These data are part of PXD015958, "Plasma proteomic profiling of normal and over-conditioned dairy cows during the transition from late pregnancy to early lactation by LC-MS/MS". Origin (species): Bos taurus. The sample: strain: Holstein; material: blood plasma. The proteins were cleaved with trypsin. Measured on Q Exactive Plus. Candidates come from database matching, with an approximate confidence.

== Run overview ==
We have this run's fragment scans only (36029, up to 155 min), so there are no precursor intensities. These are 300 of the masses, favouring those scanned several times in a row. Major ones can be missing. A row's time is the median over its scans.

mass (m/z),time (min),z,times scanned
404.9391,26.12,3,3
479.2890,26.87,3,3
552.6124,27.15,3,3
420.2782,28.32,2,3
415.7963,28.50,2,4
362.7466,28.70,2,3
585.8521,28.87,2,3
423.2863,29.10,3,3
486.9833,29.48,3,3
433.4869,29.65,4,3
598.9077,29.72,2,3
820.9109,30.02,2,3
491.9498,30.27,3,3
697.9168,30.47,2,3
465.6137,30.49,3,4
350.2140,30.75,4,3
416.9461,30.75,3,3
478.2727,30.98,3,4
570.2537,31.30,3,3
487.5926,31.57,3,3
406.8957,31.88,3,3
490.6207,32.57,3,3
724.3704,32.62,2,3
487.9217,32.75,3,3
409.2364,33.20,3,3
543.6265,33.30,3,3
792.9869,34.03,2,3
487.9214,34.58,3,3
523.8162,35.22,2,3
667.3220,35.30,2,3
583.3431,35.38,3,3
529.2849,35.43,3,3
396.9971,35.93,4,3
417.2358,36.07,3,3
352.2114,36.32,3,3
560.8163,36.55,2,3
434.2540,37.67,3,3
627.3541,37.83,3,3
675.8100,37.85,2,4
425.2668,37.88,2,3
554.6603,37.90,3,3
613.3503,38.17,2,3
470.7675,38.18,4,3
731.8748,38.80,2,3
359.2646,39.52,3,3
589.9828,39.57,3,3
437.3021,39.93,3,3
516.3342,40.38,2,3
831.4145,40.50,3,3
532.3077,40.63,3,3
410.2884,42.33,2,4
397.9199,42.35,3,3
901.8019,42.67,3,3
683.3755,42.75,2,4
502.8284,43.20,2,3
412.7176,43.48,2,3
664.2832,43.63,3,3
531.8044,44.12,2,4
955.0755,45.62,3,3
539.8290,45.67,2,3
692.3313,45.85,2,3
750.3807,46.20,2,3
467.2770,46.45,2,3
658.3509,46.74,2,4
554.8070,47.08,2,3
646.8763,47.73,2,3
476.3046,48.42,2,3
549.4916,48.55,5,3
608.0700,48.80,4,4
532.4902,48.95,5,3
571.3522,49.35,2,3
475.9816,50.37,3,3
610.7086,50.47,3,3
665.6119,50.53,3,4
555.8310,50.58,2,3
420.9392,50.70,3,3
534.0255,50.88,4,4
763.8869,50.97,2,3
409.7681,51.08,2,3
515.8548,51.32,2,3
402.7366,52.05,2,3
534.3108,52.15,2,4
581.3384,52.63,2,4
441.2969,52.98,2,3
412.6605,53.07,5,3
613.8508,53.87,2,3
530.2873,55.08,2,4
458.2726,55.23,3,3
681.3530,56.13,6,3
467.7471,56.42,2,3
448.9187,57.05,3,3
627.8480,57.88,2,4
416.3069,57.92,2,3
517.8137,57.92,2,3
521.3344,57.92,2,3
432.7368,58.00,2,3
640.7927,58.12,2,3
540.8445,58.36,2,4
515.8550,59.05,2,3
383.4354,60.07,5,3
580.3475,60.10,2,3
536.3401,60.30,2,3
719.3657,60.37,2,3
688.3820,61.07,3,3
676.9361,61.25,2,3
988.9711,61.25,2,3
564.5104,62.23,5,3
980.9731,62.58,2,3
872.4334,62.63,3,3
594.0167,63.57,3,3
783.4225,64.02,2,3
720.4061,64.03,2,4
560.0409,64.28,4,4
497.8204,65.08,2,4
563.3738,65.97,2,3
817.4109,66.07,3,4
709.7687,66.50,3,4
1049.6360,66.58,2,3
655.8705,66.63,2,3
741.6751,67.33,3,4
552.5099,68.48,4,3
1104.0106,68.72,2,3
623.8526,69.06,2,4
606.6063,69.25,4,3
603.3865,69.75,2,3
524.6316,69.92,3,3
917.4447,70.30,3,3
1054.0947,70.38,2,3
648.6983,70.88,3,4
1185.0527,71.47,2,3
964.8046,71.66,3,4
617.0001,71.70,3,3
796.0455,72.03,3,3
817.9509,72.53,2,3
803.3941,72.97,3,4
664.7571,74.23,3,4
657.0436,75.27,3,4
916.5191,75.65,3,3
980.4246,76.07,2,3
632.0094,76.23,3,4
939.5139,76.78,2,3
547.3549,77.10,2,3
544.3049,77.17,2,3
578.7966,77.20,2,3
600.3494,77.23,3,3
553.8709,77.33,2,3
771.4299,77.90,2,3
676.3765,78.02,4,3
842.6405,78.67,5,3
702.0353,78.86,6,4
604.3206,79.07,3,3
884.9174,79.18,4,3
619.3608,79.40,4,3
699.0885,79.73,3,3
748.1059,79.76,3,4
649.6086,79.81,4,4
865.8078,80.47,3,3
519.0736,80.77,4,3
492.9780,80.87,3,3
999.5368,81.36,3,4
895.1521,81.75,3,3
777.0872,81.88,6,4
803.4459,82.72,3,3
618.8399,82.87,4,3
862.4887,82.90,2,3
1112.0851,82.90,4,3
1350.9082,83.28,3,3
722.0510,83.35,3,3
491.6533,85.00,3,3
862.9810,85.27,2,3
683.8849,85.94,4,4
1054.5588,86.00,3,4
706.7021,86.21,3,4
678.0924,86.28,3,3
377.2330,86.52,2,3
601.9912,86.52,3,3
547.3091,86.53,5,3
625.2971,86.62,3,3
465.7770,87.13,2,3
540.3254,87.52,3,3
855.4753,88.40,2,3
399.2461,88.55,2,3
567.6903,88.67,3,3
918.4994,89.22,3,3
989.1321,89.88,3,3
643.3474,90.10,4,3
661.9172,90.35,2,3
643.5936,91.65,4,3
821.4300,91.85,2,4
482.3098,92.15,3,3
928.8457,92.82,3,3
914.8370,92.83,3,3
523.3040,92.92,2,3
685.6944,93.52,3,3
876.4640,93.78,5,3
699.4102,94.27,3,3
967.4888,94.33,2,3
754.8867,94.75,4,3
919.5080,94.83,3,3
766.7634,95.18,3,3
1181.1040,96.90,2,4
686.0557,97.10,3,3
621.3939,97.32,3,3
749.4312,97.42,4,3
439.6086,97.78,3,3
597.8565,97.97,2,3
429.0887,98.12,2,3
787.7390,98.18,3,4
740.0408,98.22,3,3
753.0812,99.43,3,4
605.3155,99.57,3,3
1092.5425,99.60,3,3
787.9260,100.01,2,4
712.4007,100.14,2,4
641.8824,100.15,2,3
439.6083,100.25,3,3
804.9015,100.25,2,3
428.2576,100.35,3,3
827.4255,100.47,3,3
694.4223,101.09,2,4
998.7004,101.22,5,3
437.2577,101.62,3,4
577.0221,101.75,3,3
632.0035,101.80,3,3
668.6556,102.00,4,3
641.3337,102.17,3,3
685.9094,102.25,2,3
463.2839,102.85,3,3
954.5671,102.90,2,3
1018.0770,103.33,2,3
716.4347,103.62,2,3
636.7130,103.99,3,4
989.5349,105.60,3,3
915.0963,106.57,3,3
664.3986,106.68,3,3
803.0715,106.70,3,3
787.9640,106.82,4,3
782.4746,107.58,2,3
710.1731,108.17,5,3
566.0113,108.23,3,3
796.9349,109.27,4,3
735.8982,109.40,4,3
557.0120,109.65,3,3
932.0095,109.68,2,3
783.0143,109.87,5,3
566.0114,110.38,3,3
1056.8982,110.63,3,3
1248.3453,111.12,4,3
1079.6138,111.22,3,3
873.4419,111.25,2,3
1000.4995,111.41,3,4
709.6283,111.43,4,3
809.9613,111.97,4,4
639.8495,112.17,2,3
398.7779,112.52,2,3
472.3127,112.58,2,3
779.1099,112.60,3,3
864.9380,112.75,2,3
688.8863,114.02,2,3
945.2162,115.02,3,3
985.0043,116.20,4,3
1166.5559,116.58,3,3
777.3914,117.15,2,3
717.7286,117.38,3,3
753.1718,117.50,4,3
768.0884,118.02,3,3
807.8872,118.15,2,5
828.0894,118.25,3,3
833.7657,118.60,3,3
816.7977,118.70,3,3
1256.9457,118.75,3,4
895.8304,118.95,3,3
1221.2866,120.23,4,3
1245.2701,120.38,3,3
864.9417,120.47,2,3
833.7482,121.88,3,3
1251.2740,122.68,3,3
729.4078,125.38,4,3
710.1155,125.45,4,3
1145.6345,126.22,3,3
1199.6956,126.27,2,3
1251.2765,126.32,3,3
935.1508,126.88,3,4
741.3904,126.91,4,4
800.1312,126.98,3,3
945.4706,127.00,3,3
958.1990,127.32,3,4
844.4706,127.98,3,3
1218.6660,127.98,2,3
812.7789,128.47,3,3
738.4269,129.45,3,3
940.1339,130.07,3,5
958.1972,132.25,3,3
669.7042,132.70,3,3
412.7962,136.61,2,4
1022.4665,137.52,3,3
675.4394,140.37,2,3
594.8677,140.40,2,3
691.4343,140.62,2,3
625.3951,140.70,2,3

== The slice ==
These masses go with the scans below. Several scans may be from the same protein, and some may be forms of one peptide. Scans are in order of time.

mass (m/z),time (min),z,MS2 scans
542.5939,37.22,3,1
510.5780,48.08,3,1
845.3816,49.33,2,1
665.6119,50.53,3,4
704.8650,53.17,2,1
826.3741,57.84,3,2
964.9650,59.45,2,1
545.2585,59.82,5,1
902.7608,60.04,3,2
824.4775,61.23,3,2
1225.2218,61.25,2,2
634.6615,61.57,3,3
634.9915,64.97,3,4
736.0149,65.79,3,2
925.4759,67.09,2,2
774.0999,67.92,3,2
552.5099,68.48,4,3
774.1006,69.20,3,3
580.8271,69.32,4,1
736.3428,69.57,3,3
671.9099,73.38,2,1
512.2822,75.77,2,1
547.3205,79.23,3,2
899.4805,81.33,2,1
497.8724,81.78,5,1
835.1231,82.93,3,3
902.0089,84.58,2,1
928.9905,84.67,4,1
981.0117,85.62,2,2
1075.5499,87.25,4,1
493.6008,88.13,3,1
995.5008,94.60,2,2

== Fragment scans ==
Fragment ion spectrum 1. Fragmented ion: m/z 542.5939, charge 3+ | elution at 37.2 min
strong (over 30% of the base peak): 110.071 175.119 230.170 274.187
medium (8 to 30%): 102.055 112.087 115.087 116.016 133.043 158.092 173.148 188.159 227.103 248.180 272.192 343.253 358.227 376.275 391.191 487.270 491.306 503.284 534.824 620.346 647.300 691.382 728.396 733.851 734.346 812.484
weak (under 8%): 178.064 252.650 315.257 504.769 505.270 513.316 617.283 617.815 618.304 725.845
First choice: [TMT6plex]-QEC[Carbamidomethyl]C[Carbamidomethyl]QAEDK[TMT6plex] (0.99)
Protein: Albumin (ALB, P02769)
Fragment ions:
immonium E	102.06
immonium C(cam)	133.04
intact tag	230.17
b1	358.23
y1	376.28
b2	487.27
y2	491.31
y3	620.35
b3	647.30
y4	691.38

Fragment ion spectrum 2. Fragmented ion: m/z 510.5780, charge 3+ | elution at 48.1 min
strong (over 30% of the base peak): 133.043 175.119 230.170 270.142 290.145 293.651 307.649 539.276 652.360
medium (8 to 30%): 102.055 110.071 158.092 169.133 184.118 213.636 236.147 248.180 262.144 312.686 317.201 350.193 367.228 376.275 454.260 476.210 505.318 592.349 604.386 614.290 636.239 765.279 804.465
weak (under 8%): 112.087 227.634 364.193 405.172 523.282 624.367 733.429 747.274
First choice: [TMT6plex]-HGDLLEC[Carbamidomethyl]ADDR (0.99)
Protein: Albumin (ALB, P02769)
Fragment ions:
immonium E	102.06
immonium H	110.07
immonium R-NH3	112.09
immonium C(cam)	133.04
y1-NH3	158.09
y1	175.12
b1 2+	184.12
intact tag	230.17
b3 2+	270.14
y2	290.15
b1	367.23
y3	405.17
y4	476.21
b3	539.28
a4	624.37
y5	636.24
b4	652.36
y6-H2O	747.27
y6	765.28

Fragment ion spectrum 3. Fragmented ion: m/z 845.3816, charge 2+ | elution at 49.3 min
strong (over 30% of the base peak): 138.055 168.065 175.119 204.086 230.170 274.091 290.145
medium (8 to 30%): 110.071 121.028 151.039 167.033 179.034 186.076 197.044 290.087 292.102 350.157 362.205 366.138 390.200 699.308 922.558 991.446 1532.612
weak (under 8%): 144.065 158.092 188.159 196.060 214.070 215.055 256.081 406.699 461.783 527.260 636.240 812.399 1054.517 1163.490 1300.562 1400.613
Against scan 2, this peptide measures about 160.04 Da heavier. The peaks in common include scan 2's y1, y2 and y5. Moved by the same mass: that scan's b1 to 527.26 (b2 here), b3 to 699.31 (b4 here), b4 to 812.40 (b5 here).
First choice: [TMT6plex]-C[Carbamidomethyl]HGDLLEC[Carbamidomethyl]ADDR (0.99)
Protein: Albumin (ALB, P02769)
Fragment ions:
immonium H	110.07
y1-NH3	158.09
y1	175.12
intact tag	230.17
y2	290.15
a1	362.21
b1	390.20
b2	527.26
y5	636.24
b4	699.31
b5	812.40
y8	991.45
b7	1054.52
y10	1163.49
y11	1300.56
b10	1400.61

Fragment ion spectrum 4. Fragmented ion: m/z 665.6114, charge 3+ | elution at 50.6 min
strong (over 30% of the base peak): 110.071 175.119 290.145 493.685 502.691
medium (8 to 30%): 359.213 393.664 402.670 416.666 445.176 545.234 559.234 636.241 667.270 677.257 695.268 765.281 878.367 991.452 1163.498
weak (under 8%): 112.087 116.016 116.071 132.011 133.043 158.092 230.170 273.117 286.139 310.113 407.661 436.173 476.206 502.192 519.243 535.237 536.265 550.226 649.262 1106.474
First choice: [TMT6plex]-EC[Carbamidomethyl]C[Carbamidomethyl]H[Oxidation]GDLLEC[Carbamidomethyl]ADDR (0.50)
Protein: Albumin (ALB, P02769), if the peptide is right
Fragment ions:
immonium H	110.07
immonium R-NH3	112.09
immonium C(cam)	133.04
y1-NH3	158.09
y1	175.12
intact tag	230.17
y2-NH3	273.12
int. GDL	286.14
y2	290.15
y5-NH3 2+	310.11
b1	359.21
b4-H2O 2+	407.66
b4 2+	416.67
b5-H2O 2+	436.17
b5 2+	445.18
y4	476.21
b6-H2O 2+	493.69
b6 2+	502.69
b2	519.24
b7-H2O 2+	550.23
b7 2+	559.23
y5	636.24
y6	765.28
y7	878.37
y8	991.45
y9	1106.47
y10	1163.50

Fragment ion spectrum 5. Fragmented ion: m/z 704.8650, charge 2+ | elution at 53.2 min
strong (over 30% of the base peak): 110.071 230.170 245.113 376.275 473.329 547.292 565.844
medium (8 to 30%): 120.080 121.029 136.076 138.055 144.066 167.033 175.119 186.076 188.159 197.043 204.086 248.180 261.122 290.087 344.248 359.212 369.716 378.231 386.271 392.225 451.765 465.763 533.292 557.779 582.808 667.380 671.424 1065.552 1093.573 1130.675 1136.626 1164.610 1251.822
First choice: [TMT6plex]-RHPYFYAPE (0.98)
Protein: Albumin (ALB, P02769)
Fragment ions:
immonium H	110.07
immonium F	120.08
immonium Y	136.08
intact tag	230.17
y2	245.11
b1	386.27
b4 2+	392.23
b5 2+	465.76
b6 2+	547.29
b7 2+	582.81
b6	1093.57
b7	1164.61

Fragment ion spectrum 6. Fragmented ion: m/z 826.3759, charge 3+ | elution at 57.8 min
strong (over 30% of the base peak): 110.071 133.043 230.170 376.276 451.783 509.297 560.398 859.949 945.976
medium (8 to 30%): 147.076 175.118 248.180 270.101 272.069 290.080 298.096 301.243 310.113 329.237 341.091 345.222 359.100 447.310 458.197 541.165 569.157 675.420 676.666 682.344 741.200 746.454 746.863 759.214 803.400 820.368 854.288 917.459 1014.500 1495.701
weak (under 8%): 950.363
First choice: EC[Carbamidomethyl]C[Carbamidomethyl]HGDLLEC[Carbamidomethyl]ADDRADLAK[TMT6plex] (0.99)
Protein: Albumin (ALB, P02769)
Fragment ions:
immonium H	110.07
immonium C(cam)	133.04
intact tag	230.17
int. C[Carbamidomethyl]H-CO	270.10
b2-H2O	272.07
b2	290.08
int. C[Carbamidomethyl]H	298.10
int. HGD	310.11
y1	376.28
y2	447.31
y6 2+	451.78
int. ADDR	458.20
y7 2+	509.30
y3	560.40
b4-H2O	569.16
y4	675.42
y16 3+	676.67
y10 2+	682.34
b6-H2O	741.20
y5	746.45
y11 2+	746.86
b6	759.21
y12 2+	803.40
precursor-H2O 3+	820.37
b7-H2O	854.29
y13 2+	859.95
y14 2+	917.46
y15 2+	945.98
b16-H2O 2+	950.36
y16 2+	1014.50

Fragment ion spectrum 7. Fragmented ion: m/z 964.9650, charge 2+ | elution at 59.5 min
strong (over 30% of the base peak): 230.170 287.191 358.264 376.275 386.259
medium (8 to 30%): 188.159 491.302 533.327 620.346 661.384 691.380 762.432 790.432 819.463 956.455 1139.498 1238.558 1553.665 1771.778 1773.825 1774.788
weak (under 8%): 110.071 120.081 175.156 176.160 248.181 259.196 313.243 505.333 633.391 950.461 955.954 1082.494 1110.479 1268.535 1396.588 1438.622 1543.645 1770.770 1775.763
Against scan 1, this peptide measures about 303.16 Da heavier. The peaks in common include that scan's y1, y2, y3 and y4. Moved by the same mass: that scan's b1 to 661.38 (b4 here), b2 to 790.43 (b5 here), b3 to 950.46 (b6 here).
First choice: [TMT6plex]-GVFQEC[Carbamidomethyl]C[Carbamidomethyl]QAEDK[TMT6plex] (0.99)
Protein: Albumin (ALB, P02769)
Fragment ions:
immonium F	120.08
intact tag	230.17
a1	259.20
b1	287.19
a2	358.26
y1	376.28
b2	386.26
y2	491.30
a3	505.33
b3	533.33
y3	620.35
a4	633.39
b4	661.38
y4	691.38
a5	762.43
b5	790.43
b6	950.46
precursor-H2O 2+	955.95
precursor-NH3 2+	956.46
a7	1082.49
b7	1110.48
y7	1139.50
b8	1238.56
y8	1268.54
y9	1396.59
b10	1438.62
y10	1543.65
b11	1553.67

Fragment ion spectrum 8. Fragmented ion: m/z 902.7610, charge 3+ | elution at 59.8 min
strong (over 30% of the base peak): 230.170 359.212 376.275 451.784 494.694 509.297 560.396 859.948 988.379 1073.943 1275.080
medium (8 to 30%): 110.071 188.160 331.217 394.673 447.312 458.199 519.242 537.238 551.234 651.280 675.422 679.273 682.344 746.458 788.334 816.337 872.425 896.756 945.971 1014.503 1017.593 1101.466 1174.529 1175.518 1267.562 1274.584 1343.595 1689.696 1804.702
Compared with scan 6, the neutral mass is about 229.16 Da heavier. Shared peaks include that scan's y4, y5, y6 2+, y7 2+, y10 2+, y13 2+, y15 2+ and y16 2+. Shifted by that mass: that scan's b2 to 519.24, b6 to 988.38.
First choice: [TMT6plex]-EC[Carbamidomethyl]C[Carbamidomethyl]HGDLLEC[Carbamidomethyl]ADDRADLAK[TMT6plex] (0.99)
Protein: Albumin (ALB, P02769)
Fragment ions:
immonium H	110.07
intact tag	230.17
a1	331.22
b1	359.21
y1	376.28
y2	447.31
y6 2+	451.78
int. ADDR	458.20
b6 2+	494.69
y7 2+	509.30
b2	519.24
b7 2+	551.23
y3	560.40
a3	651.28
y4	675.42
b3	679.27
y10 2+	682.34
y5	746.46
a4	788.33
b4	816.34
y13 2+	859.95
precursor-H2O 3+	896.76
y15 2+	945.97
b6	988.38
y16 2+	1014.50
y7	1017.59
b16 2+	1073.94
b7	1101.47
y18 2+	1174.53
b9	1343.60
b12	1689.70
b13	1804.70

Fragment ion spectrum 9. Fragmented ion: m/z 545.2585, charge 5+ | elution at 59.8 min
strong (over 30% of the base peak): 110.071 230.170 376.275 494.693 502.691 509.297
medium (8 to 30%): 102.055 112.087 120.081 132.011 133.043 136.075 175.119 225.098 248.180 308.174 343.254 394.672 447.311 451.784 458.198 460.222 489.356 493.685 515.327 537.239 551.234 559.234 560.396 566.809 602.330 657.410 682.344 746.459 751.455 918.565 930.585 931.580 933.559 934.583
Against scan 8, this peptide measures about 15.99 Da heavier. Shared peaks include scan 8's y1, y2, y3, y5, y6 2+, y7 2+ and y10 2+. Shifted by that mass, divided by the ion's charge: that scan's b6 2+ to 502.69, b7 2+ to 559.23.
First choice: [TMT6plex]-EC[Carbamidomethyl]C[Carbamidomethyl]H[Oxidation]GDLLEC[Carbamidomethyl]ADDRADLAK[TMT6plex] (0.65)
Protein: Albumin (ALB, P02769), if the peptide is right
Fragment ions:
immonium E	102.06
immonium H	110.07
immonium R-NH3	112.09
immonium C(cam)	133.04
intact tag	230.17
y1	376.28
y2	447.31
y6 2+	451.78
int. ADDR	458.20
b6-H2O 2+	493.69
b6 2+	502.69
y7 2+	509.30
b7 2+	559.23
y3	560.40
y8 2+	566.81
y9 2+	602.33
y4-H2O	657.41
y10 2+	682.34
y5	746.46

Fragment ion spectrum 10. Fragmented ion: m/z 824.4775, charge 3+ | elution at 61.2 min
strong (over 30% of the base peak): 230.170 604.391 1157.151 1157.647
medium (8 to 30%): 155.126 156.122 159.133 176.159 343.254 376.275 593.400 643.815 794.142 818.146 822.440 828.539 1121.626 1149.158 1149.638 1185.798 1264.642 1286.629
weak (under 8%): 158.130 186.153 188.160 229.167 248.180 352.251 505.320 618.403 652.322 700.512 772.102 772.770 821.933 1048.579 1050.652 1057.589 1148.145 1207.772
First choice: [TMT6plex]-LK[TMT6plex]EC[Carbamidomethyl]C[Carbamidomethyl]DK[TMT6plex]PLLEK[TMT6plex] with a sodium ion in place of a proton (+21.982 Da) (unlocalised) (0.90)
Protein: Albumin (ALB, P02769)
Fragment ions:
intact tag	230.17
b1	343.25
y1	376.28
y2	505.32
y6 2+	593.40
y3	618.40
b6 2+	643.82
b2	700.51
y9 2+	821.93
b7 2+	822.44
y5	828.54
b11 2+	1048.58
y6	1185.80
b6	1286.63

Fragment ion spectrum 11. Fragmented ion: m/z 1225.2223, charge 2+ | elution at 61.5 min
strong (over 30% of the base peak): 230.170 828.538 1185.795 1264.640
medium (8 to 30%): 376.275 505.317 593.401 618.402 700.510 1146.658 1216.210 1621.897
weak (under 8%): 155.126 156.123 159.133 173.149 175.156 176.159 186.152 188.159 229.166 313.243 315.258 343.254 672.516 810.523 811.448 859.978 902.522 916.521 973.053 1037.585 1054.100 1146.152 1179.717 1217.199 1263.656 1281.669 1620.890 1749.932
Relative to scan 10, the neutral mass is about 21.98 Da lighter. Recurring here: scan 10's b1, b2, y1, y2, y3, y5, y6 and y6 2+. Moved by the same mass, divided by the ion's charge: scan 10's b6 to 1264.64, b7 2+ to 811.45, b11 2+ to 1037.59.
First choice: [TMT6plex]-LK[TMT6plex]EC[Carbamidomethyl]C[Carbamidomethyl]DK[TMT6plex]PLLEK[TMT6plex] (0.99)
Protein: Albumin (ALB, P02769)
Fragment ions:
intact tag	230.17
a1	315.26
b1	343.25
y1	376.28
y2	505.32
y6 2+	593.40
y3	618.40
a2	672.52
b2	700.51
y5-H2O	810.52
b7 2+	811.45
y5	828.54
b8 2+	859.98
b9 2+	916.52
b11 2+	1037.59
y11 2+	1054.10
y6	1185.80
precursor-H2O 2+	1216.21
b6	1264.64
y9	1620.89
b7	1621.90
y10	1749.93

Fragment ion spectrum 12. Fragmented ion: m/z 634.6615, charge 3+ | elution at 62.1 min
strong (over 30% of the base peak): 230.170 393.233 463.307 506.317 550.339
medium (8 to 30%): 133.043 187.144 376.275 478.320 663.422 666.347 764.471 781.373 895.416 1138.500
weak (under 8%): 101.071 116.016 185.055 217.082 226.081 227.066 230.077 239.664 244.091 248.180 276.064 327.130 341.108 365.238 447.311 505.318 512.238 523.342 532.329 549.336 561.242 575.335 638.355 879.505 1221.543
First choice: [TMT6plex]-YIC[Carbamidomethyl]DNQDTISSK[TMT6plex] (0.99)
Protein: Albumin (ALB, P02769)
Fragment ions:
immonium Q	101.07
immonium C(cam)	133.04
int. DT	217.08
int. DN	230.08
intact tag	230.17
int. QD	244.09
int. C[Carbamidomethyl]D	276.06
a1	365.24
y1	376.28
b1	393.23
y2	463.31
a2	478.32
b2	506.32
y3-H2O	532.33
y3	550.34
a3	638.36
y4	663.42
b3	666.35
y5	764.47
b4	781.37
y6	879.51
b5	895.42
b7	1138.50
b8-H2O	1221.54

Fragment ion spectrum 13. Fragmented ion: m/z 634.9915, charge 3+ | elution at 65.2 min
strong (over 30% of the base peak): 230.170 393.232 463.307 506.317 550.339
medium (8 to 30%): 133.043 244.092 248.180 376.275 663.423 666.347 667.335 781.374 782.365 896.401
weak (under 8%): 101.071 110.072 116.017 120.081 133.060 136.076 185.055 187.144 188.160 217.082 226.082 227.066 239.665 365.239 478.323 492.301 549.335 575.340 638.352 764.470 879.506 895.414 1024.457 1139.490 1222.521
Against scan 12, this peptide measures about 0.99 Da heavier. Shared peaks include that scan's b2, b3, b4, y1, y2, y3, y4 and y5. Moved by the same mass: scan 12's b5 to 896.40, b7 to 1139.49.
First choice: [TMT6plex]-YIC[Carbamidomethyl]DN[Deamidated]QDTISSK[TMT6plex] (0.90); [TMT6plex]-YIC[Carbamidomethyl]DNQ[Deamidated]DTISSK[TMT6plex] (0.05)
Protein: Albumin (ALB, P02769)
Fragment ions, assuming the first:
immonium Q	101.07
immonium C(cam)	133.04
immonium Y	136.08
int. DT	217.08
intact tag	230.17
int. N[Deamidated]Q	244.09
a1	365.24
y1	376.28
b1	393.23
y2	463.31
a2	478.32
b2	506.32
y3	550.34
a3	638.35
y4	663.42
b3	666.35
y5	764.47
b4	781.37
b5	896.40
b6	1024.46
b7	1139.49
b8-H2O	1222.52

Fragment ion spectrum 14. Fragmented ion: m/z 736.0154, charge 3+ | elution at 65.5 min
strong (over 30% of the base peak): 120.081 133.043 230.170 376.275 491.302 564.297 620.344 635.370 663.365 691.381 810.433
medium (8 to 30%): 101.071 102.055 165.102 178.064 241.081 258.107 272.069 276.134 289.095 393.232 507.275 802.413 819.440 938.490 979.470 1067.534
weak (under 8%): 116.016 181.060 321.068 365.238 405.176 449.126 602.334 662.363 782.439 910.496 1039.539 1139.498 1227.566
Relative to scan 7, this peptide measures about 277.11 Da heavier. The peaks in common include scan 7's y1, y2, y3, y4 and y7. Moved by the same mass: scan 7's b1 to 564.30 (b3 here), b2 to 663.37 (b4 here), b3 to 810.43 (b5 here), b4 to 938.49 (b6 here), b5 to 1067.53 (b7 here).
First choice: [TMT6plex]-YNGVFQEC[Carbamidomethyl]C[Carbamidomethyl]QAEDK[TMT6plex] (0.99)
Protein: Albumin (ALB, P02769)
Fragment ions:
immonium Q	101.07
immonium E	102.06
immonium F	120.08
immonium C(cam)	133.04
intact tag	230.17
int. QE	258.11
int. FQ	276.13
int. C[Carbamidomethyl]Q	289.10
int. C[Carbamidomethyl]C[Carbamidomethyl]	321.07
a1	365.24
y1	376.28
b1	393.23
int. FQE	405.18
int. C[Carbamidomethyl]C[Carbamidomethyl]Q	449.13
y2	491.30
b2	507.28
b3	564.30
y3-H2O	602.33
y3	620.34
a4	635.37
b4	663.37
y4	691.38
a5	782.44
y5-NH3	802.41
b5	810.43
y5	819.44
a6	910.50
b6	938.49
y6	979.47
a7	1039.54
b7	1067.53
y7	1139.50
b8	1227.57

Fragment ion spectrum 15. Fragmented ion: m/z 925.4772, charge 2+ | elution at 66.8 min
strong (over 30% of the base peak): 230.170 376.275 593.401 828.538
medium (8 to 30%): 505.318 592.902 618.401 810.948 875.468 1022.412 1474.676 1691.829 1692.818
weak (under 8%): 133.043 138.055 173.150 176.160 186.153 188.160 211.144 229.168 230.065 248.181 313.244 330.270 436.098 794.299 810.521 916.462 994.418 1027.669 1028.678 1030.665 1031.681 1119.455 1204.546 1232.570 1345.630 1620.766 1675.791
Compared with scan 11, the neutral mass is about 599.49 Da lighter. The peaks in common include scan 11's y1, y2, y3 and y5. Shifted by that mass: that scan's b7 to 1022.41 (b5 here).
First choice: [TMT6plex]-EC[Carbamidomethyl]C[Carbamidomethyl]DK[Succinyl]PLLEK[TMT6plex] (0.90)
Protein: Albumin (ALB, P02769)
Fragment ions:
immonium C(cam)	133.04
intact tag	230.17
y1	376.28
int. C[Carbamidomethyl]C[Carbamidomethyl]D	436.10
y2	505.32
y3	618.40
b4	794.30
y5-H2O	810.52
y5	828.54
precursor-H2O 2+	916.46
a5	994.42
b5	1022.41
b6	1119.46
b8	1345.63
b9	1474.68

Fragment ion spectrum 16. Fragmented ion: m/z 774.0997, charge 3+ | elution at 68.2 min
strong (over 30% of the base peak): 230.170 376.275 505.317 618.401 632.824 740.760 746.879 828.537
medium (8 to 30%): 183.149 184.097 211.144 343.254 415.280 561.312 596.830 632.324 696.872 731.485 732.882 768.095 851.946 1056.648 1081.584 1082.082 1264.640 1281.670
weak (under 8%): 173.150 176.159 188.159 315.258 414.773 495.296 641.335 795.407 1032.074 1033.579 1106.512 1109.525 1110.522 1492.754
Against scan 11, this peptide measures about 129.15 Da lighter. Recurring here: that scan's b1, b6, y1, y2, y3 and y5. Moved by the same mass, divided by the ion's charge: that scan's b7 to 1492.75, b7 2+ to 746.88, b8 2+ to 795.41, b9 2+ to 851.95, y6 to 1056.65.
First choice: [TMT6plex]-LK[TMT6plex]EC[Carbamidomethyl]C[Carbamidomethyl]DK[Succinyl]PLLEK[TMT6plex] (0.90)
Protein: Albumin (ALB, P02769)
Fragment ions:
int. PL-CO	183.15
int. PL	211.14
intact tag	230.17
a1	315.26
b1	343.25
y1	376.28
y5 2+	414.77
b3 2+	415.28
b4 2+	495.30
y2	505.32
y3	618.40
b6 2+	632.82
y4	731.49
b7 2+	746.88
precursor-H2O 3+	768.10
b8 2+	795.41
y5	828.54
b9 2+	851.95
y6	1056.65
b6	1264.64
b7	1492.75

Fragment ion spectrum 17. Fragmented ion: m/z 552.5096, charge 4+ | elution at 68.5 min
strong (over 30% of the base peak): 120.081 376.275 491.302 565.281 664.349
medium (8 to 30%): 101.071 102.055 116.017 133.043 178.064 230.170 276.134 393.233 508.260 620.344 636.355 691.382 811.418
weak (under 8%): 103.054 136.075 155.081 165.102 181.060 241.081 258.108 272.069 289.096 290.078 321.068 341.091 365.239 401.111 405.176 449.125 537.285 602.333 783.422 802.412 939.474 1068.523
Compared with scan 14, this peptide measures about 0.98 Da heavier. Recurring here: that scan's b1, y1, y2, y3 and y4. Shifted by that mass: scan 14's b2 to 508.26, b3 to 565.28, b4 to 664.35, b5 to 811.42, b6 to 939.47.
First choice: [TMT6plex]-YN[Deamidated]GVFQEC[Carbamidomethyl]C[Carbamidomethyl]QAEDK[TMT6plex] (0.99)
Protein: Albumin (ALB, P02769)
Fragment ions:
immonium Q	101.07
immonium E	102.06
immonium F	120.08
immonium C(cam)	133.04
immonium Y	136.08
intact tag	230.17
int. QE	258.11
int. EC[Carbamidomethyl]-H2O	272.07
int. FQ	276.13
int. C[Carbamidomethyl]Q	289.10
int. EC[Carbamidomethyl]	290.08
int. C[Carbamidomethyl]C[Carbamidomethyl]	321.07
a1	365.24
y1	376.28
b1	393.23
int. FQE	405.18
int. C[Carbamidomethyl]C[Carbamidomethyl]Q	449.13
y2	491.30
b2	508.26
a3	537.29
b3	565.28
y3-H2O	602.33
y3	620.34
a4	636.36
b4	664.35
y4	691.38
a5	783.42
y5-NH3	802.41
b5	811.42
b6	939.47
b7	1068.52

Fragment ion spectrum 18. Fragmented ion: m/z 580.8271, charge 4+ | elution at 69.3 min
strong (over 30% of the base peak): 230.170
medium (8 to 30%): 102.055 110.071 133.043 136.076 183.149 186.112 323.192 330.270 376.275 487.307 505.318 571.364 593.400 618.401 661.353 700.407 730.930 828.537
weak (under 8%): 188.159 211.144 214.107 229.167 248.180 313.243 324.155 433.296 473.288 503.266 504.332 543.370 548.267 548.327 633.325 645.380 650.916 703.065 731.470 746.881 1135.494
The same neutral mass as scan 16, in a different charge state. A modification may sit on another residue here, which would move the fragments between the two sites. The peaks in common include that scan's b7 2+, y1, y2, y3 and y5.
First choice: [TMT6plex]-LK[Succinyl]EC[Carbamidomethyl]C[Carbamidomethyl]DK[TMT6plex]PLLEK[TMT6plex] (0.90)
Protein: Albumin (ALB, P02769)
Fragment ions:
immonium E	102.06
immonium C(cam)	133.04
intact tag	230.17
y1	376.28
y2-H2O	487.31
y2	505.32
a2	543.37
b2	571.36
y6 2+	593.40
y3	618.40
int. C[Carbamidomethyl]DK[TMT6plex]	633.33
y7 2+	650.92
b3	700.41
y8 2+	730.93
b7 2+	746.88
y5	828.54
b6	1135.49

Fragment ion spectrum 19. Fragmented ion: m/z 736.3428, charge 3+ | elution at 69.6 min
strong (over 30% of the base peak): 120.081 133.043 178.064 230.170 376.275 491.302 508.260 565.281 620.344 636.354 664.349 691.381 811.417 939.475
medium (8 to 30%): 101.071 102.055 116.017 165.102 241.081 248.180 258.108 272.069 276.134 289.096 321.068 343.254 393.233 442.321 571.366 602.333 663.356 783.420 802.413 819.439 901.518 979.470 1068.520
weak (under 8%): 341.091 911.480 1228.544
Same neutral mass as scan 17, at another charge. Recurring here: that scan's b4, b5, b6, b7, y1, y2, y3 and y4.
First choice: [TMT6plex]-YN[Deamidated]GVFQEC[Carbamidomethyl]C[Carbamidomethyl]QAEDK[TMT6plex] (0.99)
Protein: Albumin (ALB, P02769)
Fragment ions:
immonium Q	101.07
immonium E	102.06
immonium F	120.08
immonium C(cam)	133.04
intact tag	230.17
int. QE	258.11
int. FQ	276.13
int. C[Carbamidomethyl]Q	289.10
int. C[Carbamidomethyl]C[Carbamidomethyl]	321.07
y1	376.28
b1	393.23
y2	491.30
b2	508.26
b3	565.28
y3-H2O	602.33
y3	620.34
a4	636.35
b4	664.35
y4	691.38
a5	783.42
y5-NH3	802.41
b5	811.42
y5	819.44
a6	911.48
b6	939.48
y6	979.47
b7	1068.52
b8	1228.54

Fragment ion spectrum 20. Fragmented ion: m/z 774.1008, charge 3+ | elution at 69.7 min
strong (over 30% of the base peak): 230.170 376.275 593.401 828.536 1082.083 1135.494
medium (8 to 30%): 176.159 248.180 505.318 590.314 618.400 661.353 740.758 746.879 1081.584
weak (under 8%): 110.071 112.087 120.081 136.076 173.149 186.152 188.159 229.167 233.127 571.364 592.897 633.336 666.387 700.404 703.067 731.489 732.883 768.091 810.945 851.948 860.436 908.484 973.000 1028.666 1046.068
Same neutral mass as scan 18, in a different charge state and at about the same time. Recurring here: that scan's b3, b6, b7 2+, y1, y2, y3, y5 and y6 2+.
First choice: [TMT6plex]-LK[Succinyl]EC[Carbamidomethyl]C[Carbamidomethyl]DK[TMT6plex]PLLEK[TMT6plex] (0.85)
Protein: Albumin (ALB, P02769)
Fragment ions:
intact tag	230.17
y1	376.28
y2	505.32
b2	571.36
y6 2+	593.40
y3	618.40
b3	700.40
y4	731.49
b7 2+	746.88
precursor-H2O 3+	768.09
y9 2+	810.95
y5	828.54
b9 2+	851.95
b4	860.44
b10 2+	908.48
b6	1135.49

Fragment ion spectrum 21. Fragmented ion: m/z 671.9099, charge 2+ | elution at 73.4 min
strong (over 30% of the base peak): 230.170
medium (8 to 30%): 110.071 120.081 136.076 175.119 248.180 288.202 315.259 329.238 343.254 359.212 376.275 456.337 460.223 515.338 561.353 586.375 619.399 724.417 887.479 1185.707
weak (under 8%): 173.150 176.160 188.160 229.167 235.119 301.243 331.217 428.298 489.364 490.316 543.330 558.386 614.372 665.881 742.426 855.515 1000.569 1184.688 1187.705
First choice: [TMT6plex]-LLYYANK[TMT6plex] (0.99)
Protein: Albumin (ALB, P02769)
Fragment ions:
immonium Y	136.08
intact tag	230.17
a1	315.26
b1	343.25
y1	376.28
b2	456.34
y2	490.32
y3	561.35
b3	619.40
y4	724.42
y5	887.48
y6	1000.57

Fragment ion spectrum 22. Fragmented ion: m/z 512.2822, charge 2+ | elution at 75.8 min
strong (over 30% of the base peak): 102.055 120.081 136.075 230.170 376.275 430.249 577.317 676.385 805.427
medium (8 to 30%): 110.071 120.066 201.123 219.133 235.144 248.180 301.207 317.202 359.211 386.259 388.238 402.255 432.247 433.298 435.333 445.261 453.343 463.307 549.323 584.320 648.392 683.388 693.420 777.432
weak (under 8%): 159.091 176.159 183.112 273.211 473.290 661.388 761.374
First choice: [TMT6plex]-AEFVEVT (0.99)
Protein: Albumin (ALB, P02769) (or a close relative)
Fragment ions:
y1-H2O	102.06
y1	120.07
immonium F	120.08
y2-H2O	201.12
y2	219.13
intact tag	230.17
a1	273.21
b1	301.21
a2	402.26
b2	430.25
a3	549.32
b3	577.32
a4	648.39
b4	676.39
a5	777.43
b5	805.43

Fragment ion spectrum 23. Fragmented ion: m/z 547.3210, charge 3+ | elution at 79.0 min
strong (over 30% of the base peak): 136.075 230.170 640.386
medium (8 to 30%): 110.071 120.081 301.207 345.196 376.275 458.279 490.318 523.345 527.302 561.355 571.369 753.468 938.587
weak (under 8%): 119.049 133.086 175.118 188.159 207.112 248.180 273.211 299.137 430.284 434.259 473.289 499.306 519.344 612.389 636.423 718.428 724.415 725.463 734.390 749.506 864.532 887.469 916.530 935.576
Against scan 21, this peptide measures about 297.14 Da heavier. Shared peaks include that scan's y1, y2, y3 and y4. Shifted by that mass: that scan's b1 to 640.39 (b4 here), b2 to 753.47 (b5 here), b3 to 916.53 (b6 here).
First choice: [TMT6plex]-APELLYYANK[TMT6plex] (0.99)
Protein: Albumin (ALB, P02769)
Fragment ions:
immonium Y	136.08
intact tag	230.17
a1	273.21
b1	301.21
y1	376.28
y2-NH3	473.29
y2	490.32
a3	499.31
b3	527.30
y3	561.36
a4	612.39
b4	640.39
y4	724.42
b5	753.47
b6	916.53

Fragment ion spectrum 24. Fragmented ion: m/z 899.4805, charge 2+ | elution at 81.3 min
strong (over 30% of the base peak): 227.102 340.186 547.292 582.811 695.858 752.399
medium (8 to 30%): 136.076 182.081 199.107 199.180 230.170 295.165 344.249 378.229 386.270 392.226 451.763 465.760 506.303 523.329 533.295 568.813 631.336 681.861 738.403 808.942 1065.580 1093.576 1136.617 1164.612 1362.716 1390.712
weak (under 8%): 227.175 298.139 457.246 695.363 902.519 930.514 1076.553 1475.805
Relative to scan 5, this peptide measures about 389.23 Da heavier. Shared peaks include that scan's b1, b6, b6 2+, b7 and b7 2+.
First choice: [TMT6plex]-RHPYFYAPELLY (0.99)
Protein: Albumin (ALB, P02769)
Fragment ions:
immonium Y	136.08
y1	182.08
int. PE-CO	199.11
int. LL-CO	199.18
int. PE	227.10
int. LL	227.18
intact tag	230.17
y2	295.17
int. APE	298.14
int. PEL	340.19
b1	386.27
b2-NH3	506.30
b2	523.33
b6 2+	547.29
b7 2+	582.81
b8 2+	631.34
b9 2+	695.86
b10 2+	752.40
b11 2+	808.94
a5	902.52
b5	930.51
a6	1065.58
b6-NH3	1076.55
b6	1093.58
a7	1136.62
b7	1164.61
a9	1362.72
b9	1390.71

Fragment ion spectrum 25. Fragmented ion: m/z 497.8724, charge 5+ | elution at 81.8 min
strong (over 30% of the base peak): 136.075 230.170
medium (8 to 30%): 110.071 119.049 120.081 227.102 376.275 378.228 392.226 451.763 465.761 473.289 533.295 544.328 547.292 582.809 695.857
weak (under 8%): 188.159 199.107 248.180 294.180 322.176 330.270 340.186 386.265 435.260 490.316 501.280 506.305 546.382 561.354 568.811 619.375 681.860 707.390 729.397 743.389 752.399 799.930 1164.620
First choice: no confident match

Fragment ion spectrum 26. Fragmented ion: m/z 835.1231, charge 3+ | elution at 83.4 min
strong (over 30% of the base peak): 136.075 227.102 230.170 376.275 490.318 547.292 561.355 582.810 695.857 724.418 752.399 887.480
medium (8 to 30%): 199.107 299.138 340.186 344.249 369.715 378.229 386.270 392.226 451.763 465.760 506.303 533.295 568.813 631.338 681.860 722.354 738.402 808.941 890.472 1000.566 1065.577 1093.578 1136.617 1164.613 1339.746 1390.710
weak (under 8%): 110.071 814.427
Relative to scan 24, the neutral mass is about 705.40 Da heavier. Shared peaks include that scan's b6 2+, b7, b7 2+, b8 2+, b9, b9 2+, b10 2+ and b11 2+. Shifted by that mass: scan 24's y1 to 887.48 (y5 here), y2 to 1000.57 (y6 here).
First choice: [TMT6plex]-RHPYFYAPELLYYANK[TMT6plex] (0.99)
Protein: Albumin (ALB, P02769)
Fragment ions:
immonium H	110.07
immonium Y	136.08
int. PE-CO	199.11
int. PE	227.10
intact tag	230.17
int. PEL	340.19
y1	376.28
b1	386.27
b4 2+	392.23
b5 2+	465.76
y2	490.32
b2-NH3	506.30
b6 2+	547.29
y3	561.36
b7 2+	582.81
b8 2+	631.34
b9 2+	695.86
y4	724.42
b10 2+	752.40
b11 2+	808.94
y5	887.48
b12 2+	890.47
y6	1000.57
a6	1065.58
b6	1093.58
a7	1136.62
b7	1164.61
y9	1339.75
b9	1390.71

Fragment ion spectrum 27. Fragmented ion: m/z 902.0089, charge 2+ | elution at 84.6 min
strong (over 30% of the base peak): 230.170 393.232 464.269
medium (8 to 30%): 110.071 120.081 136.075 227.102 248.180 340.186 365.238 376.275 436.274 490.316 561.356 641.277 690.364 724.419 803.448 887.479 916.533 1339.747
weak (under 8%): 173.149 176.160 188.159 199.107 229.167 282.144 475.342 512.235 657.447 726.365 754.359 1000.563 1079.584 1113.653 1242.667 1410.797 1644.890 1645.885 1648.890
Relative to scan 23, this peptide measures about 163.06 Da heavier. Recurring here: scan 23's y1, y2, y3 and y4. Shifted by that mass: that scan's b1 to 464.27 (b2 here), b3 to 690.36 (b4 here), b4 to 803.45 (b5 here), b5 to 916.53 (b6 here), b6 to 1079.58 (b7 here).
First choice: [TMT6plex]-YAPELLYYANK[TMT6plex] (0.99)
Protein: Albumin (ALB, P02769)
Fragment ions:
immonium Y	136.08
int. PE-CO	199.11
int. PE	227.10
intact tag	230.17
int. PEL	340.19
a1	365.24
y1	376.28
b1	393.23
a2	436.27
b2	464.27
y2	490.32
y3	561.36
b4	690.36
y4	724.42
b5	803.45
y5	887.48
b6	916.53
y6	1000.56
b7	1079.58
y7	1113.65
b8	1242.67
y9	1339.75

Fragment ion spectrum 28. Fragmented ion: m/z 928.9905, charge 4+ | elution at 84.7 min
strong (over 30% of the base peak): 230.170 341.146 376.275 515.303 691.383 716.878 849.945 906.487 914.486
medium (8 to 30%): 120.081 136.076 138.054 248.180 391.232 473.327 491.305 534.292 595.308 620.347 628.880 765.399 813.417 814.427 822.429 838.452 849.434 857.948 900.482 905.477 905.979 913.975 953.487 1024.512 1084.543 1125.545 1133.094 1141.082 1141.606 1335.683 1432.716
First choice: [TMT6plex]-SH[Oxidation]C[Carbamidomethyl]IAEVEK[TMT6plex]DAIPENLPPLTADFAEDK[TMT6plex] (0.35); [TMT6plex]-SHC[Carbamidomethyl]IAEVEK[TMT6plex]DAIP[Oxidation]ENLPPLTADFAEDK[TMT6plex] (0.25)
Protein: Albumin (ALB, P02769), if the peptide is right
Fragment ions, assuming the first:
immonium F	120.08
intact tag	230.17
int. PEN	341.15
y1	376.28
y2	491.31
int. PPLTAD	595.31
y3	620.35
y4	691.38
y11 2+	716.88
b10-H2O 2+	813.42
b10 2+	822.43
y5	838.45
b11-NH3 2+	849.43
y26 4+	849.95
b11 2+	857.95
b12-H2O 2+	905.48
b12-NH3 2+	905.98
b12 2+	914.49
y6	953.49
y7	1024.51
b15 2+	1084.54
y8	1125.55
b16 2+	1141.08
y10	1335.68

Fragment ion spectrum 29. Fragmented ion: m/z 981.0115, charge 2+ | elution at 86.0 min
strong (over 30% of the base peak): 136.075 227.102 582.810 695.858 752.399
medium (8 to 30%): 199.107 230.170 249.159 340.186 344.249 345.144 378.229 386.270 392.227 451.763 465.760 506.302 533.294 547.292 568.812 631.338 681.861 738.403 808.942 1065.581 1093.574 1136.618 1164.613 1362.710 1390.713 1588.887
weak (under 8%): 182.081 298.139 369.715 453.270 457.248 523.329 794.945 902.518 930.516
Against scan 24, this peptide measures about 163.06 Da heavier. Shared peaks include scan 24's b7, b7 2+, b8 2+, b9, b9 2+, b10 2+, b11 2+ and y1.
First choice: [TMT6plex]-RHPYFYAPELLYY (0.99)
Protein: Albumin (ALB, P02769)
Fragment ions:
immonium Y	136.08
y1	182.08
int. PE-CO	199.11
int. PE	227.10
intact tag	230.17
int. APE	298.14
int. PEL	340.19
y2	345.14
b1	386.27
int. PELL	453.27
b2-NH3	506.30
b2	523.33
b6 2+	547.29
b7 2+	582.81
b8 2+	631.34
b9 2+	695.86
b10 2+	752.40
b11 2+	808.94
a5	902.52
b5	930.52
a6	1065.58
b6	1093.57
a7	1136.62
b7	1164.61
a9	1362.71
b9	1390.71

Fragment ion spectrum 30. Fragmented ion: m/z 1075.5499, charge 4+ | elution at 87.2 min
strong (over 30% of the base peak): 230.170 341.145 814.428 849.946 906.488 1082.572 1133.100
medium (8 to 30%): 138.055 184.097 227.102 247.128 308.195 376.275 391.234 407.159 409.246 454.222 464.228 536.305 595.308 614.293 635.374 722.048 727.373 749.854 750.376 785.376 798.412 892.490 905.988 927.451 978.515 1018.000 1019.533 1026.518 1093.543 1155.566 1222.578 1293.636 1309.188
First choice: [TMT6plex]-SHC[Carbamidomethyl]IAEVEK[TMT6plex]DAIPENLPPLTADFAEDK[Succinyl]DVC[Carbamidomethyl]K[TMT6plex] (0.85)
Protein: Albumin (ALB, P02769)
Fragment ions:
int. PE	227.10
intact tag	230.17
int. LPP	308.20
int. PEN	341.15
y1	376.28
int. PPLT	409.25
b6 2+	464.23
y2	536.31
int. PPLTAD	595.31
b3	614.29
y3	635.37
b4	727.37
b5	798.41
b10 2+	814.43
b11 2+	849.95
b12 2+	906.49
b6	927.45
y5	978.52
y15 2+	1018.00
b14 2+	1019.53
b7	1026.52
y6	1093.54
b16 2+	1133.10
b8	1155.57
y7	1222.58
y8	1293.64

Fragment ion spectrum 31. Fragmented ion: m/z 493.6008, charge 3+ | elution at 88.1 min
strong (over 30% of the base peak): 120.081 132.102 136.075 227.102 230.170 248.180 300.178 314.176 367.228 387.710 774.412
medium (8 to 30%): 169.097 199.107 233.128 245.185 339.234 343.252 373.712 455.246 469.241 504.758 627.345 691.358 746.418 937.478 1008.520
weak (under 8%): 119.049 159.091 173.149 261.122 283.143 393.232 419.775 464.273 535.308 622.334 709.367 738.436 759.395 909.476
First choice: [TMT6plex]-HPYFYAPELL (0.99)
Protein: Albumin (ALB, P02769)
Fragment ions:
immonium F	120.08
y1	132.10
immonium Y	136.08
int. AP	169.10
int. PE-CO	199.11
int. PE	227.10
intact tag	230.17
int. PY-CO	233.13
y2	245.19
int. PY	261.12
b3 2+	314.18
a1	339.23
b1	367.23
b4 2+	387.71
b5 2+	469.24
b6 2+	504.76
b3	627.35
a4	746.42
b4	774.41
a5	909.48
b5	937.48
b6	1008.52

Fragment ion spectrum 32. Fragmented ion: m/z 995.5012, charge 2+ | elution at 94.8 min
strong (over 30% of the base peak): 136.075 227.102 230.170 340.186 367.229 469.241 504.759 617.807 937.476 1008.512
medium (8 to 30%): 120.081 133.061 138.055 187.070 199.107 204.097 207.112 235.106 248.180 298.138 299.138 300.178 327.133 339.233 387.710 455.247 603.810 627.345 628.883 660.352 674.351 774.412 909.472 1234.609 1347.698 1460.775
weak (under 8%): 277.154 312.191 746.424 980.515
Relative to scan 31, this peptide measures about 511.21 Da heavier. The peaks in common include scan 31's b1, b3, b4, b5 and b6.
First choice: [TMT6plex]-HPYFYAPELLYYAN (0.99)
Protein: Albumin (ALB, P02769)
Fragment ions:
immonium F	120.08
y1	133.06
immonium Y	136.08
y2-NH3	187.07
int. PE-CO	199.11
y2	204.10
int. YA-CO	207.11
int. PE	227.10
intact tag	230.17
int. YA	235.11
int. LY	277.15
int. APE	298.14
int. YY-CO	299.14
int. YY	327.13
a1	339.23
int. PEL	340.19
b1	367.23
b8 2+	617.81
b3	627.35
b9 2+	674.35
b4	774.41
b5	937.48
a6	980.52
b6	1008.51
b8	1234.61
b9	1347.70
b10	1460.78

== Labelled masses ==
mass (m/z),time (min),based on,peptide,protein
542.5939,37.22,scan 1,[TMT6plex]-QEC[Carbamidomethyl]C[Carbamidomethyl]QAEDK[TMT6plex],ALB
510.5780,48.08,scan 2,[TMT6plex]-HGDLLEC[Carbamidomethyl]ADDR,ALB
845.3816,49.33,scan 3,[TMT6plex]-C[Carbamidomethyl]HGDLLEC[Carbamidomethyl]ADDR,ALB
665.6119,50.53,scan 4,[TMT6plex]-EC[Carbamidomethyl]C[Carbamidomethyl]H[Oxidation]GDLLEC[Carbamidomethyl]ADDR (only a guess),"ALB, if the peptide is right"
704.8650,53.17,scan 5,[TMT6plex]-RHPYFYAPE,ALB
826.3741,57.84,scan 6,EC[Carbamidomethyl]C[Carbamidomethyl]HGDLLEC[Carbamidomethyl]ADDRADLAK[TMT6plex],ALB
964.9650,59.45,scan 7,[TMT6plex]-GVFQEC[Carbamidomethyl]C[Carbamidomethyl]QAEDK[TMT6plex],ALB
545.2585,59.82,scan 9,[TMT6plex]-EC[Carbamidomethyl]C[Carbamidomethyl]H[Oxidation]GDLLEC[Carbamidomethyl]ADDRADLAK[TMT6plex] (uncertain),"ALB, if the peptide is right"
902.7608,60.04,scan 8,[TMT6plex]-EC[Carbamidomethyl]C[Carbamidomethyl]HGDLLEC[Carbamidomethyl]ADDRADLAK[TMT6plex],ALB
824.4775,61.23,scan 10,[TMT6plex]-LK[TMT6plex]EC[Carbamidomethyl]C[Carbamidomethyl]DK[TMT6plex]PLLEK[TMT6plex] with a sodium ion in place of a proton (+21.982 Da); the site is not settled,ALB
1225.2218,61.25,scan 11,[TMT6plex]-LK[TMT6plex]EC[Carbamidomethyl]C[Carbamidomethyl]DK[TMT6plex]PLLEK[TMT6plex],ALB
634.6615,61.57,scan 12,[TMT6plex]-YIC[Carbamidomethyl]DNQDTISSK[TMT6plex],ALB
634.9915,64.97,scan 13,[TMT6plex]-YIC[Carbamidomethyl]DN[Deamidated]QDTISSK[TMT6plex] (site uncertain),ALB
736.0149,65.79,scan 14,[TMT6plex]-YNGVFQEC[Carbamidomethyl]C[Carbamidomethyl]QAEDK[TMT6plex],ALB
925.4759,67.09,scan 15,[TMT6plex]-EC[Carbamidomethyl]C[Carbamidomethyl]DK[Succinyl]PLLEK[TMT6plex],ALB
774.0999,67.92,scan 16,[TMT6plex]-LK[TMT6plex]EC[Carbamidomethyl]C[Carbamidomethyl]DK[Succinyl]PLLEK[TMT6plex],ALB
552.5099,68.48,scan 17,[TMT6plex]-YN[Deamidated]GVFQEC[Carbamidomethyl]C[Carbamidomethyl]QAEDK[TMT6plex],ALB
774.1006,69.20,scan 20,[TMT6plex]-LK[Succinyl]EC[Carbamidomethyl]C[Carbamidomethyl]DK[TMT6plex]PLLEK[TMT6plex],ALB
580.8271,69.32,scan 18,[TMT6plex]-LK[Succinyl]EC[Carbamidomethyl]C[Carbamidomethyl]DK[TMT6plex]PLLEK[TMT6plex],ALB
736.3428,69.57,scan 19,[TMT6plex]-YN[Deamidated]GVFQEC[Carbamidomethyl]C[Carbamidomethyl]QAEDK[TMT6plex],ALB
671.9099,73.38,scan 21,[TMT6plex]-LLYYANK[TMT6plex],ALB
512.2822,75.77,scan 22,[TMT6plex]-AEFVEVT,ALB (or a close relative)
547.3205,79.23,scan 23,[TMT6plex]-APELLYYANK[TMT6plex],ALB
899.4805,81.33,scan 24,[TMT6plex]-RHPYFYAPELLY,ALB
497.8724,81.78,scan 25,unknown,-
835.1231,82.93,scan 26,[TMT6plex]-RHPYFYAPELLYYANK[TMT6plex],ALB
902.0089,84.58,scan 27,[TMT6plex]-YAPELLYYANK[TMT6plex],ALB
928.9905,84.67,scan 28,[TMT6plex]-SH[Oxidation]C[Carbamidomethyl]IAEVEK[TMT6plex]DAIPENLPPLTADFAEDK[TMT6plex] (only a guess),"ALB, if the peptide is right"
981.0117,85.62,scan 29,[TMT6plex]-RHPYFYAPELLYY,ALB
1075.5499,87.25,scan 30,[TMT6plex]-SHC[Carbamidomethyl]IAEVEK[TMT6plex]DAIPENLPPLTADFAEDK[Succinyl]DVC[Carbamidomethyl]K[TMT6plex],ALB
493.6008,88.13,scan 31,[TMT6plex]-HPYFYAPELL,ALB
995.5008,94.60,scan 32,[TMT6plex]-HPYFYAPELLYYAN,ALB

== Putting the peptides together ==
- Scans 1, 2, 3, 5, 6, 7, 8, 10, 11, 12, 13, 14, 15, 16, 17, 18, 19, 20, 21, 22, 23, 24, 26, 27, 29, 30, 31 and 32: 20 peptides of Albumin (ALB, P02769). These scans cover residues 168-197, 249-255 and 267-340 of its 607 residues. 1 of the peptides could also come from a close relative. Scans 4, 9 and 28 may belong here too.